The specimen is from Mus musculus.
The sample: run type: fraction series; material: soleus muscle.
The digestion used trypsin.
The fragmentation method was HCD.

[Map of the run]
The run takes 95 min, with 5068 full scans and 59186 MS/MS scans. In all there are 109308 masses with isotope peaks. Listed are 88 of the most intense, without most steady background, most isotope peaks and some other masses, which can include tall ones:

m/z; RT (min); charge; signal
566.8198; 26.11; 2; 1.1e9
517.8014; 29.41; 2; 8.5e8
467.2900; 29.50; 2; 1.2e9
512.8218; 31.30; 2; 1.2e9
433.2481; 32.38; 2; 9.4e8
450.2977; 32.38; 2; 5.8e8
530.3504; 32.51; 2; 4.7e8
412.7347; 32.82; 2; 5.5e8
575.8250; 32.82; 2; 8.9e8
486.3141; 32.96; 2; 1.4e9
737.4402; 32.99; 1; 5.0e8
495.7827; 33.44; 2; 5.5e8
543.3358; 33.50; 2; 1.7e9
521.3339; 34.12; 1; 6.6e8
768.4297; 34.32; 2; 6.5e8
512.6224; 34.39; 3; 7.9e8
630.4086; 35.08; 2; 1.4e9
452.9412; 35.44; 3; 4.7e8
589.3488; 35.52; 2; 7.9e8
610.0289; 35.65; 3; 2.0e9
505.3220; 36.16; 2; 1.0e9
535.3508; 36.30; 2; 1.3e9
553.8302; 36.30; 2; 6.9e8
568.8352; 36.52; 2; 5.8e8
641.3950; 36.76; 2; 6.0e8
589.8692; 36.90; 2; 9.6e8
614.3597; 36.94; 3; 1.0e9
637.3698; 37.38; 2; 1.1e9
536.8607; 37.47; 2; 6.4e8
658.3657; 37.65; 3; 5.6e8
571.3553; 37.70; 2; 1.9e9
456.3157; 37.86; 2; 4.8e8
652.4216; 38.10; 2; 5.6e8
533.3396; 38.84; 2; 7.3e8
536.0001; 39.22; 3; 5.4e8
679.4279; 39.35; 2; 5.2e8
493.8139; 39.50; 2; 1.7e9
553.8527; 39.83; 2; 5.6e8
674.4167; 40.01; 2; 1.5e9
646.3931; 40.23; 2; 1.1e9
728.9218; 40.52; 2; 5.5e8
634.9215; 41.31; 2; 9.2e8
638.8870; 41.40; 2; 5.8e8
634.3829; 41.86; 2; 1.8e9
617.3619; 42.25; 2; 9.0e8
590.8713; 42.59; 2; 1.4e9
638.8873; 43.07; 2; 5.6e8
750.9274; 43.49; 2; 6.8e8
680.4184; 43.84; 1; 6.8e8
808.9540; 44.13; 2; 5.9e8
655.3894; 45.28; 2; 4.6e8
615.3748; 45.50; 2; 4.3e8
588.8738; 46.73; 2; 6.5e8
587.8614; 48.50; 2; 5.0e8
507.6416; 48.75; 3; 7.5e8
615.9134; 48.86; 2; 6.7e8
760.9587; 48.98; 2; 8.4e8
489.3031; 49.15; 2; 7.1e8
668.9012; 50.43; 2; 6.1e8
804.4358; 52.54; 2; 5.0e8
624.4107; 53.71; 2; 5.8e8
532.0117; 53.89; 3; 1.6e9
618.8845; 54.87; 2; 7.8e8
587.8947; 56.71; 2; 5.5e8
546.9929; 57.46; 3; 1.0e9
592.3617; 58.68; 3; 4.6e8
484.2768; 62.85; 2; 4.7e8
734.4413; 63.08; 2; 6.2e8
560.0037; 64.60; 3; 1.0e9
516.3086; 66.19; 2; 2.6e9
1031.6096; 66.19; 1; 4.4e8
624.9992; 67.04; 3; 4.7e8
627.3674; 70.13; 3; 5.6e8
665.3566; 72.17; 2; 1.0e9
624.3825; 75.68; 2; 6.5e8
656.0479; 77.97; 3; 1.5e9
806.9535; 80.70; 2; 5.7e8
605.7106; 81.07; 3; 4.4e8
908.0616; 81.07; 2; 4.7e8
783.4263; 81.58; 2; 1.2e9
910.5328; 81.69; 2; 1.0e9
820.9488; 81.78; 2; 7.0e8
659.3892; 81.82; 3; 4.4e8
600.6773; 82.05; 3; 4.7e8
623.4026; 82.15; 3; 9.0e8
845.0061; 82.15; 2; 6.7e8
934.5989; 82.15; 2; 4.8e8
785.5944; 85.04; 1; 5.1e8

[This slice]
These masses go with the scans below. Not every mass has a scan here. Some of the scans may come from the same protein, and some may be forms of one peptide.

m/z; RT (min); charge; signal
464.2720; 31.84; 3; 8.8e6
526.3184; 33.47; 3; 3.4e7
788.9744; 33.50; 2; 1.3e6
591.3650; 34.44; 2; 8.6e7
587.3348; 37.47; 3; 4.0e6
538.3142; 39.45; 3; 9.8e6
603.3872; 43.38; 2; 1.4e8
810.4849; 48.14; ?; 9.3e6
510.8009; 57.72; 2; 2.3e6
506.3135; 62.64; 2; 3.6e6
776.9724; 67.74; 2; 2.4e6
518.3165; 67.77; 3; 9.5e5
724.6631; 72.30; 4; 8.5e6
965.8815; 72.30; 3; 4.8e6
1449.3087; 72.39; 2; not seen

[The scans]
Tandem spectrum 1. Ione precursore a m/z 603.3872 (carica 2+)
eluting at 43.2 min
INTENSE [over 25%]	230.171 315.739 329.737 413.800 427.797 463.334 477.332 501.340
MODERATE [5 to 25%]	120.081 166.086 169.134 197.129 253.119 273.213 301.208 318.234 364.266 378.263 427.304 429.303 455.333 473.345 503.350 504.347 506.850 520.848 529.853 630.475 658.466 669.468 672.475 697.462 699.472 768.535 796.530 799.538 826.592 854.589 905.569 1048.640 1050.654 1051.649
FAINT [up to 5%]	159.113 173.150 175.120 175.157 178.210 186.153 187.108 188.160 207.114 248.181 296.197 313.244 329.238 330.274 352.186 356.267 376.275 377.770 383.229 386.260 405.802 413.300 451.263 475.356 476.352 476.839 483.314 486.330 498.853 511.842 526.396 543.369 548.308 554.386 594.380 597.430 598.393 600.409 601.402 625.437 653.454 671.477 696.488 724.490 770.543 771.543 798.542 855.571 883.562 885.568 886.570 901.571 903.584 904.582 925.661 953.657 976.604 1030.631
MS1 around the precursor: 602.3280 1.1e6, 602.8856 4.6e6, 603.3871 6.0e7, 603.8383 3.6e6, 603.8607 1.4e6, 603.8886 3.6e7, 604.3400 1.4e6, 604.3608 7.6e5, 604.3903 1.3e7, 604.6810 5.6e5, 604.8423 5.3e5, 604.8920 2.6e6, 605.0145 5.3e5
Peptide matches: {"(+229.16)-AK(+229.16)PVVSF": "strong"}
Source protein: Succinate--CoA ligase [ADP/GDP-forming] subunit alpha, mitochondrial (Suclg1, Q9WUM5)
Ions assigned:
- imm(F), 120.081
- y1, 166.086
- intact tag, 230.171
- y2, 253.119
- a1, 273.213
- internal PVV, 296.197
- b1, 301.208
- y3, 352.186
- internal PVVS, 383.229
- b4²⁺, 427.797
- b5²⁺, 477.332
- b6-H2O²⁺, 511.842
- b6²⁺, 520.848
- y5, 548.308
- internal K(+229.16)PV, 554.386
- precursor-H2O²⁺, 594.380
- a2, 630.475
- internal K(+229.16)PVV, 653.454
- b2, 658.466
- a4, 826.592
- b4, 854.589
- y6, 905.569
- a5, 925.661
- b5, 953.657

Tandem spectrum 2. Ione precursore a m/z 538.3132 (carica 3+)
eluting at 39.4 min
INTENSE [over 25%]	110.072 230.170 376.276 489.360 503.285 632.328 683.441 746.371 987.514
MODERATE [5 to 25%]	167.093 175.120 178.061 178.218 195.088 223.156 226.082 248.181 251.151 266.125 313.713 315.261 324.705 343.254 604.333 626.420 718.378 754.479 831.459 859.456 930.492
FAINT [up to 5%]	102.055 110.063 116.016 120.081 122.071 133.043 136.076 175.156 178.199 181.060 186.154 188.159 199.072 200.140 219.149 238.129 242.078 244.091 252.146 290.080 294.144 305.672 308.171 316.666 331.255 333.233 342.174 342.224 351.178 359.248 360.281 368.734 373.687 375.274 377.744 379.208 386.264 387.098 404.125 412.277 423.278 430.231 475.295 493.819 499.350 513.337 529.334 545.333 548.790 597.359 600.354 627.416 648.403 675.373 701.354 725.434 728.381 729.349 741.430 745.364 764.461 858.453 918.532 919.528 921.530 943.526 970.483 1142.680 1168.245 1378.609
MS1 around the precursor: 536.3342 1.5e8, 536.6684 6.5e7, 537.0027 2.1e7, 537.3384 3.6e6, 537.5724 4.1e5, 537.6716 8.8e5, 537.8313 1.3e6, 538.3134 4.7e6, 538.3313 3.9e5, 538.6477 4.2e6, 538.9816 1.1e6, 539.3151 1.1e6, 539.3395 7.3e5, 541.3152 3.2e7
Peptide matches: {"(+229.16)-LC(+57.02)ENIAGHLK(+229.16)": "very strong"}
Source protein: Catalase (Cat, P24270)
Ions assigned:
- imm(E), 102.055
- imm(H), 110.072
- imm(C(cam)), 133.043
- internal GH-CO, 167.093
- internal GH, 195.088
- internal HL-CO, 223.156
- internal EN-H2O, 226.082
- intact tag, 230.170
- internal EN, 244.091
- internal HL, 251.151
- internal AGH, 266.125
- internal C(+57.02)E, 290.080
- internal GHL, 308.171
- y3²⁺, 313.713
- a1, 315.261
- y4²⁺, 342.224
- b1, 343.254
- y1-NH3, 359.248
- y1, 376.276
- y5²⁺, 377.744
- internal IAGH, 379.208
- internal C(+57.02)EN, 404.125
- a2, 475.295
- y2, 489.360
- b2, 503.285
- a3, 604.333
- y3, 626.420
- b3, 632.328
- y4, 683.441
- a4, 718.378
- b4-NH3, 729.349
- b4, 746.371
- y5, 754.479
- a5, 831.459
- b5, 859.456
- b6, 930.492
- b7-NH3, 970.483
- b7, 987.514

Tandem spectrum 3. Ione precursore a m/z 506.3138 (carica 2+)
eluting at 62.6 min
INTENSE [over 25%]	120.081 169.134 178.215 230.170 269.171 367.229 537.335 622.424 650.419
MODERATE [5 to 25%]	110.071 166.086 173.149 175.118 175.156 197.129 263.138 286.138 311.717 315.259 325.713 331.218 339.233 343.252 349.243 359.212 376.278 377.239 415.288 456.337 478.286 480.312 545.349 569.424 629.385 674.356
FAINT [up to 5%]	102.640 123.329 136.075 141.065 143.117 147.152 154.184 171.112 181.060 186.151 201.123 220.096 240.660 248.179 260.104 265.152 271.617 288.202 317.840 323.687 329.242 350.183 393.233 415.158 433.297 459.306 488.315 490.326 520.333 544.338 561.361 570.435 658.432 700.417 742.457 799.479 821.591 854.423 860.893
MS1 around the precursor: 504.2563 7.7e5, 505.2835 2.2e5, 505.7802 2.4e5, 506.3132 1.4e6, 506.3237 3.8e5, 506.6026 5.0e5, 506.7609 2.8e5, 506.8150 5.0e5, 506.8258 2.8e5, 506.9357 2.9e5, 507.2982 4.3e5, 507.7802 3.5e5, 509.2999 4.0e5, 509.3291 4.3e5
Peptide matches: {"(+229.16)-HLGLPVF": "very strong"}
Source protein: Succinate--CoA ligase [ADP/GDP-forming] subunit alpha, mitochondrial (Suclg1, Q9WUM5)
Ions assigned:
- imm(H), 110.071
- imm(F), 120.081
- y1, 166.086
- intact tag, 230.170
- y2, 265.152
- b4²⁺, 325.713
- a1, 339.233
- b1, 367.229
- b2, 480.312
- b3, 537.335
- a4, 622.424
- b4, 650.419

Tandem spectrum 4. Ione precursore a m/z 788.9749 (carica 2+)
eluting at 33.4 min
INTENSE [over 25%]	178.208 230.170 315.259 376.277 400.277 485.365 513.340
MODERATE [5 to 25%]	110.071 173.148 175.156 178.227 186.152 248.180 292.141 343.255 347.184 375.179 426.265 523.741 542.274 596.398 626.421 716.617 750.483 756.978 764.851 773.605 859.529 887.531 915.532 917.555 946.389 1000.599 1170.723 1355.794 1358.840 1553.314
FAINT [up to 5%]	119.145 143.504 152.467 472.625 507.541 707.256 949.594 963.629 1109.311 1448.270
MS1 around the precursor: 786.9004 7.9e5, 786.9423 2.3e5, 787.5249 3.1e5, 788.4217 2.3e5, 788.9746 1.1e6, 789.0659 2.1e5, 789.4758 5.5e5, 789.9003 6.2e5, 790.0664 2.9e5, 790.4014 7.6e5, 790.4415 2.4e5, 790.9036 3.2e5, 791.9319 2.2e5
Peptide matches: {"(+229.16)-IGIM(+15.99)PGHIHK(+229.16)": "very strong"}
Source protein: Succinate--CoA ligase [ADP/GDP-forming] subunit alpha, mitochondrial (Suclg1, Q9WUM5)
Ions assigned:
- imm(H), 110.071
- intact tag, 230.170
- internal PGH, 292.141
- a1, 315.259
- b1, 343.255
- y1, 376.277
- b2, 400.277
- a3, 485.365
- y2, 513.340
- b4-CH4SO, 596.398
- y3, 626.421
- precursor-CH4SO²⁺, 756.978
- b7-CH4SO, 887.531
- y6, 917.555
- y7-CH4SO, 1000.599

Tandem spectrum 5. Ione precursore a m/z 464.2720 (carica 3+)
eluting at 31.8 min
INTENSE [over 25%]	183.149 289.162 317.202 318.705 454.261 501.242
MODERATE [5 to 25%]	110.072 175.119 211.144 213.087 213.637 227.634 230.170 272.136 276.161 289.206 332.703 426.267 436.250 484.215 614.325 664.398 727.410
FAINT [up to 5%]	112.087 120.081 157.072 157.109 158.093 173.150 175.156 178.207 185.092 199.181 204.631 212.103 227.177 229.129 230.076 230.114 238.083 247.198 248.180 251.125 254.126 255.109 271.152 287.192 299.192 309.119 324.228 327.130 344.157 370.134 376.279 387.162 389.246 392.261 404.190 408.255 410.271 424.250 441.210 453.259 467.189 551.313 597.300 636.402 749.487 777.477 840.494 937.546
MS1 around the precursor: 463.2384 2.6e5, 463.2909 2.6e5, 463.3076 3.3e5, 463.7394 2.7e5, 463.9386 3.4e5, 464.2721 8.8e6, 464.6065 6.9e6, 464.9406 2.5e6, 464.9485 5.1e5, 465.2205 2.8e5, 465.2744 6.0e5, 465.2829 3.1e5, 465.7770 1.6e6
Peptide matches: {"(+229.16)-SHPLLIPDNR": "very strong"}
Source protein: EH domain-containing protein 1 (Ehd1, Q9WVK4) (or a close relative)
Ions assigned:
- imm(H), 110.072
- imm(R-NH3), 112.087
- y1-H2O, 157.109
- y1-NH3, 158.093
- y1, 175.119
- internal PL-CO, 183.149
- internal PD-CO, 185.092
- internal LL-CO, 199.181
- internal PL, 211.144
- internal PD, 213.087
- internal LL, 227.177
- b2²⁺, 227.634
- internal DN, 230.076
- intact tag, 230.170
- y4²⁺, 251.125
- y2-H2O, 271.152
- y2-NH3, 272.136
- b3²⁺, 276.161
- y2, 289.162
- a1, 289.206
- b1, 317.202
- internal PLL, 324.228
- internal PDN, 327.130
- b4²⁺, 332.703
- y3-NH3, 387.162
- b5²⁺, 389.246
- y3, 404.190
- a2, 426.267
- b2-H2O, 436.250
- b2, 454.261
- y4-NH3, 484.215
- y4, 501.242
- b3, 551.313
- y5-NH3, 597.300
- y5, 614.325
- a4, 636.402
- b4, 664.398
- y6, 727.410
- a5, 749.487
- b5, 777.477
- y7, 840.494
- y8, 937.546

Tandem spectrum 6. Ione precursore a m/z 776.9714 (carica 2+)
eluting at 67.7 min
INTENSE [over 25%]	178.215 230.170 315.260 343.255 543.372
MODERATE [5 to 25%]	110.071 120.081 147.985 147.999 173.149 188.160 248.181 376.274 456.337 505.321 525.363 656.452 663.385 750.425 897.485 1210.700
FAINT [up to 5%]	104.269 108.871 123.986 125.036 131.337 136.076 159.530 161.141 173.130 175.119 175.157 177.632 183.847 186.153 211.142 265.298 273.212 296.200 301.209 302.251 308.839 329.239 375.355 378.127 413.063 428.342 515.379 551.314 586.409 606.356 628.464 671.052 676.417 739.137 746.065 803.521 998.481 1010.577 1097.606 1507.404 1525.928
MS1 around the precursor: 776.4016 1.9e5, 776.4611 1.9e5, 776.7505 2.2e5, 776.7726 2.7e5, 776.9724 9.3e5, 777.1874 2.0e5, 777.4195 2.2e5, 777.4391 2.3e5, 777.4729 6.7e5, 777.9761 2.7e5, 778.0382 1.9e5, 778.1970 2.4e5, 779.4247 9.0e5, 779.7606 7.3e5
Peptide matches: {"(+229.16)-IISIFSGTEK(+229.16)": "very strong"}
Source protein: Serine/threonine-protein kinase PAK 2 (Pak2, Q8CIN4)
Ions assigned:
- imm(F), 120.081
- intact tag, 230.170
- a1, 315.260
- b1, 343.255
- y1, 376.274
- a2, 428.342
- b2, 456.337
- y2, 505.321
- a3, 515.379
- b3-H2O, 525.363
- b3, 543.372
- y3, 606.356
- a4, 628.464
- b4, 656.452
- y4, 663.385
- y5, 750.425
- b5, 803.521
- y6, 897.485
- y7, 1010.577
- y8, 1097.606
- y9, 1210.700

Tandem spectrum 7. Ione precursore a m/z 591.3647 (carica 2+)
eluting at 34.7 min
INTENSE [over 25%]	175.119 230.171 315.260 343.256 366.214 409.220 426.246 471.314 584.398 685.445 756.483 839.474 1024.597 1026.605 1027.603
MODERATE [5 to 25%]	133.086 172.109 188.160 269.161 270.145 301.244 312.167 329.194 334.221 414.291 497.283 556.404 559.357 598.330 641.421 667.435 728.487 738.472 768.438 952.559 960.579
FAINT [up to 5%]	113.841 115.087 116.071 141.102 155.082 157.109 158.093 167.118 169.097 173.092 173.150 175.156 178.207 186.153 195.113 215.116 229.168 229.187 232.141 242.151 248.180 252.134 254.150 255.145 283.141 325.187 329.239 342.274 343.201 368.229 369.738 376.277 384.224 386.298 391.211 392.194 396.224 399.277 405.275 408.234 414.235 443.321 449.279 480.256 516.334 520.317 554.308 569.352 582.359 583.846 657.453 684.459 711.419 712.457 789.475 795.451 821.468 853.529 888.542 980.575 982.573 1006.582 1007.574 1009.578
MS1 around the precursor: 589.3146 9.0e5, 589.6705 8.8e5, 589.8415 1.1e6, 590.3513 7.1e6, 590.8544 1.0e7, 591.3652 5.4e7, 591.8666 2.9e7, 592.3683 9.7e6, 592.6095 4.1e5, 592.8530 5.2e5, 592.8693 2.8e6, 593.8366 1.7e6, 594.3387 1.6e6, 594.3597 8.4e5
Peptide matches: {"(+229.16)-IAGITAPPGR": "very strong"}
Source protein: Succinate--CoA ligase [ADP/GDP-forming] subunit alpha, mitochondrial (Suclg1, Q9WUM5)
Ions assigned:
- internal AP-CO, 141.102
- internal PG, 155.082
- y1-H2O, 157.109
- y1-NH3, 158.093
- internal PP-CO, 167.118
- internal AP, 169.097
- internal TA, 173.092
- y1, 175.119
- internal PP, 195.113
- y2-NH3, 215.116
- intact tag, 230.171
- y2, 232.141
- internal AGI, 242.151
- internal PPG, 252.134
- internal TAP, 270.145
- y3-NH3, 312.167
- a1, 315.260
- y3, 329.194
- internal AGIT, 343.201
- b1, 343.256
- a2, 386.298
- y4-H2O, 408.234
- y4-NH3, 409.220
- b2, 414.291
- y4, 426.246
- a3, 443.321
- b3, 471.314
- y5-NH3, 480.256
- y5, 497.283
- a4, 556.404
- precursor-H2O²⁺, 582.359
- b4, 584.398
- y6, 598.330
- a5, 657.453
- b5-H2O, 667.435
- b5, 685.445
- y7, 711.419
- a6, 728.487
- b6-H2O, 738.472
- b6, 756.483
- y8, 768.438
- y9-H2O, 821.468
- y9, 839.474
- b7, 853.529

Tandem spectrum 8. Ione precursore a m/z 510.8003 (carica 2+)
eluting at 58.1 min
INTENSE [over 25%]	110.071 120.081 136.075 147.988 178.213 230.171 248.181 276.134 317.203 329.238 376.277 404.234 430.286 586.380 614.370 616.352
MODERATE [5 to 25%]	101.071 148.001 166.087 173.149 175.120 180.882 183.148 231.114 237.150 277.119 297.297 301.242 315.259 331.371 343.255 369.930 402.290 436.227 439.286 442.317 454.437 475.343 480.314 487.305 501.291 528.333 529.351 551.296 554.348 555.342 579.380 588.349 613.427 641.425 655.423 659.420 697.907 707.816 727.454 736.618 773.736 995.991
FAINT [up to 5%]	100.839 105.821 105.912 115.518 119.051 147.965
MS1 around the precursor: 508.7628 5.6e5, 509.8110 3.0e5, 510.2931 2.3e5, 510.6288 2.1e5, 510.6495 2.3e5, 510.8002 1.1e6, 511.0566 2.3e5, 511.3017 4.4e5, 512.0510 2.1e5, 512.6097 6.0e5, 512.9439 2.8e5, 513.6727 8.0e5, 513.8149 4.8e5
Peptide matches: {"(+229.16)-SSPLIQF": "weak", "(+229.16)-SSPLLQF": "weak"}
I/L variants: identical fragment masses.
Source protein: AP-2 complex subunit alpha-2 (Ap2a2, P17427) (or a close relative)
Ions assigned (best match):
- imm(Q), 101.071
- imm(F), 120.081
- y1, 166.087
- intact tag, 230.171
- y2-H2O, 276.134
- y2-NH3, 277.119
- b1, 317.203
- b2, 404.234
- b3, 501.291
- a4, 586.380
- b4, 614.370
- b5, 727.454

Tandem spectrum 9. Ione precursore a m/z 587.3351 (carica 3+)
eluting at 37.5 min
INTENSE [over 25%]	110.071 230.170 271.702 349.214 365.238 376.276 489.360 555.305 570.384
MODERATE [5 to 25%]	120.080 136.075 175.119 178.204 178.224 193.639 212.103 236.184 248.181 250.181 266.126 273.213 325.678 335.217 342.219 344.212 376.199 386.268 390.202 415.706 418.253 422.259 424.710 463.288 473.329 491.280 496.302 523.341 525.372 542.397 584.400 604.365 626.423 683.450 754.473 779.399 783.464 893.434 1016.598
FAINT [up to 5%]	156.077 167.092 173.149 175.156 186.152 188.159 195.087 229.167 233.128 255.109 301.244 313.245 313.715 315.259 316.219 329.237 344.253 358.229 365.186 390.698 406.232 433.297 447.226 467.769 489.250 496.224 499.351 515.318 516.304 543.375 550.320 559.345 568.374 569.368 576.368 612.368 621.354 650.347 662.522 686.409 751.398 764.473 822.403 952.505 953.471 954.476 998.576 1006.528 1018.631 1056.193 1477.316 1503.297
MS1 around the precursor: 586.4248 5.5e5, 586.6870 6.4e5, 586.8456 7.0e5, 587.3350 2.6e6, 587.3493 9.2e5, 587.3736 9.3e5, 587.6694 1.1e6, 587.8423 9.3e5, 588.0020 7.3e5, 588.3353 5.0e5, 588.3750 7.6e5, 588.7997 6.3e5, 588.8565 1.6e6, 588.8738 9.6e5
Against scan 2, the neutral mass is about 147.07 Da heavier. Shared peaks include that scan's y1, y2, y3, y3²⁺, y4, y4²⁺ and y5. Shifted by that mass: that scan's b2 to 650.347 (b3 here), b3 to 779.399 (b4 here), b4 to 893.434 (b5 here), b5 to 1006.528 (b6 here).
Peptide matches: {"(+229.16)-RLC(+47.98)ENIAGHLK(+229.16)": "strong"}
Source protein: Catalase (Cat, P24270)
Ions assigned:
- imm(H), 110.071
- b1²⁺, 193.639
- intact tag, 230.170
- b2²⁺, 250.181
- internal AGH, 266.126
- y3²⁺, 313.715
- b3²⁺, 325.678
- y4²⁺, 342.219
- y1, 376.276
- b1, 386.268
- b4²⁺, 390.202
- b5²⁺, 447.226
- y2, 489.360
- b2, 499.351
- y3, 626.423
- b3, 650.347
- y4, 683.450
- a4, 751.398
- y5, 754.473
- b4, 779.399
- b5, 893.434
- b6, 1006.528

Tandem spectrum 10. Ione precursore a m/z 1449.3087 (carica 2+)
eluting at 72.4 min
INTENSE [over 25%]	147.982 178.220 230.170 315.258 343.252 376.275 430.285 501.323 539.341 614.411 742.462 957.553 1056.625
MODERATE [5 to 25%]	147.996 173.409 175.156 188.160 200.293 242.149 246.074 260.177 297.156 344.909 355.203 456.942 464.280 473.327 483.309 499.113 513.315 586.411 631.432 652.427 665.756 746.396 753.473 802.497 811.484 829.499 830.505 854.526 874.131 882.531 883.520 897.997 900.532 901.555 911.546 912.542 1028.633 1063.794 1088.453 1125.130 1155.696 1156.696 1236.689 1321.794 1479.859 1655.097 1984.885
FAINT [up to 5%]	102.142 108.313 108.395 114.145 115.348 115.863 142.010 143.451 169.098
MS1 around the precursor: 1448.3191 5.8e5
Peptide matches: {"(+229.16)-ISALQSAGVVVSM(+15.99)SPAQ(+0.98)LGTTIYK(+229.16) as its M+1 isotope": "moderate", "(+229.16)-ISALQSAGVVVSM(+15.99)SPAQLGTTIYK(+229.16) as its M+2 isotope": "very weak"}
The extra dalton could be deamidation or an isotope peak.
Source protein: Succinate--CoA ligase [ADP/GDP-forming] subunit alpha, mitochondrial (Suclg1, Q9WUM5)
Ions assigned (best match):
- internal PA, 169.098
- intact tag, 230.170
- internal LQ, 242.149
- a1, 315.258
- b1, 343.252
- y1, 376.275
- b2, 430.285
- a3, 473.327
- b3-H2O, 483.309
- b3, 501.323
- y2, 539.341
- a4, 586.411
- b4, 614.411
- y3, 652.427
- b5, 742.462
- y4, 753.473
- b6-H2O, 811.484
- b6, 829.499
- b6 M+1, 830.505
- y5, 854.526
- b7-H2O, 882.531
- b7-NH3, 883.520
- b7, 900.532
- y6, 911.546
- y6 M+1, 912.542
- b8, 957.553
- a9, 1028.633
- b9, 1056.625
- b10, 1155.696
- b10 M+1, 1156.696

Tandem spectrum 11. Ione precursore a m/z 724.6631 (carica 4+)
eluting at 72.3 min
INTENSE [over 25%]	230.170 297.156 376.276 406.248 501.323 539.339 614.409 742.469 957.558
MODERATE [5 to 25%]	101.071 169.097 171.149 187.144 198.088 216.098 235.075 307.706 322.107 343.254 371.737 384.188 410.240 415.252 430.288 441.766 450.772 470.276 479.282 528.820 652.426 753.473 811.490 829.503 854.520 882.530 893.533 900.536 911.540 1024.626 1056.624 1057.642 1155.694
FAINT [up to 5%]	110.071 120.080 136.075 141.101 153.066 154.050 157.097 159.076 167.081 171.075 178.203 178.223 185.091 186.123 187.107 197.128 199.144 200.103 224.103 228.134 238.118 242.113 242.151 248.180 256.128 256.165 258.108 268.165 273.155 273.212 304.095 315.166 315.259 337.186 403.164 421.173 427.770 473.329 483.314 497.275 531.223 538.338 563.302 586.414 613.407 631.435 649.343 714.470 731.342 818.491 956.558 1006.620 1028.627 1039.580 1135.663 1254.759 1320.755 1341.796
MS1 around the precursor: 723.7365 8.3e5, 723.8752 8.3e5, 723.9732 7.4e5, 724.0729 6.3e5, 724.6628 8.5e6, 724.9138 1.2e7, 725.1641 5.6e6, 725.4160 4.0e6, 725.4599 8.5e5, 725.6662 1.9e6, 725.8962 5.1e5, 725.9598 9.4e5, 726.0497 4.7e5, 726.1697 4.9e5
Peptide matches: {"(+229.16)-ISALQSAGVVVSM(+15.99)SPAQLGTTIYK(+229.16)": "very strong"}
Source protein: Succinate--CoA ligase [ADP/GDP-forming] subunit alpha, mitochondrial (Suclg1, Q9WUM5)
Ions assigned:
- imm(Q), 101.071
- imm(Y), 136.075
- internal PA-CO, 141.101
- internal GV, 157.097
- internal SA, 159.076
- internal SP-H2O, 167.081
- internal PA, 169.097
- internal VV-CO, 171.149
- internal SP, 185.091
- internal VS, 187.107
- internal QS-H2O, 198.088
- internal VV, 199.144
- internal AQ, 200.103
- internal QS, 216.098
- internal AGV, 228.134
- intact tag, 230.170
- internal SM(+15.99), 235.075
- internal SPA-H2O, 238.118
- internal LQ, 242.151
- internal SPA, 256.128
- internal GVV, 256.165
- internal PAQ, 297.156
- internal SM(+15.99)S-H2O, 304.095
- internal SAGV, 315.166
- a1, 315.259
- internal SM(+15.99)S, 322.107
- b1, 343.254
- y1, 376.276
- internal SPAQ, 384.188
- internal M(+15.99)SPA, 403.164
- internal PAQL, 410.240
- internal VSM(+15.99)S, 421.173
- b2, 430.288
- a3, 473.329
- b3-H2O, 483.314
- b3, 501.323
- y2, 539.339
- a4, 586.414
- b4, 614.409
- y3, 652.426
- a5, 714.470
- b5, 742.469
- y4, 753.473
- b6-H2O, 811.490
- b6, 829.503
- y5, 854.520
- b7-H2O, 882.530
- y6-H2O, 893.533
- b7, 900.536
- y6, 911.540
- b8, 957.558
- y7-H2O, 1006.620
- y7, 1024.626
- a9, 1028.627
- b9, 1056.624
- y8-NH3, 1135.663
- b10, 1155.694
- b11, 1254.759
- b12, 1341.796

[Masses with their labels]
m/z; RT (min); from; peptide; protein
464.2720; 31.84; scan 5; (+229.16)-SHPLLIPDNR; Ehd1 (or a close relative)
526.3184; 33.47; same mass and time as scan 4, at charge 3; (+229.16)-IGIM(+15.99)PGHIHK(+229.16); Suclg1
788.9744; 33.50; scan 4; (+229.16)-IGIM(+15.99)PGHIHK(+229.16); Suclg1
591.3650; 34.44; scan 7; (+229.16)-IAGITAPPGR; Suclg1
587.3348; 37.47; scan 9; (+229.16)-RLC(+47.98)ENIAGHLK(+229.16); Cat
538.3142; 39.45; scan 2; (+229.16)-LC(+57.02)ENIAGHLK(+229.16); Cat
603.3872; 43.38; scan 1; (+229.16)-AK(+229.16)PVVSF; Suclg1
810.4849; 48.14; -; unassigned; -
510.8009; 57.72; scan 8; (+229.16)-SSPLIQF (I or L uncertain); Ap2a2 (or a close relative)
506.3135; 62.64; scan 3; (+229.16)-HLGLPVF; Suclg1
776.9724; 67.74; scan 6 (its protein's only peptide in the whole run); (+229.16)-IISIFSGTEK(+229.16); Pak2 (rests on one peptide)
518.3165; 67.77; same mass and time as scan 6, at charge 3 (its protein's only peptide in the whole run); (+229.16)-IISIFSGTEK(+229.16); Pak2 (rests on one peptide)
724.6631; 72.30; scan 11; (+229.16)-ISALQSAGVVVSM(+15.99)SPAQLGTTIYK(+229.16); Suclg1
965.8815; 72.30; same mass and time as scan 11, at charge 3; (+229.16)-ISALQSAGVVVSM(+15.99)SPAQLGTTIYK(+229.16); Suclg1
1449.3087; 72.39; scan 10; (+229.16)-ISALQSAGVVVSM(+15.99)SPAQ(+0.98)LGTTIYK(+229.16) as its M+1 isotope (uncertain); Suclg1

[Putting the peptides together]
- Scans 1, 3, 4, 7, 10 and 11: 5 peptides of Succinate--CoA ligase [ADP/GDP-forming] subunit alpha, mitochondrial (Suclg1, Q9WUM5). These scans cover residues 95-101, 183-192, 279-295 and 315-338 of its 346 residues.
- Scans 2 and 9: 2 peptides of Catalase (Cat, P24270). These scans cover residues 458-468 of its 527 residues.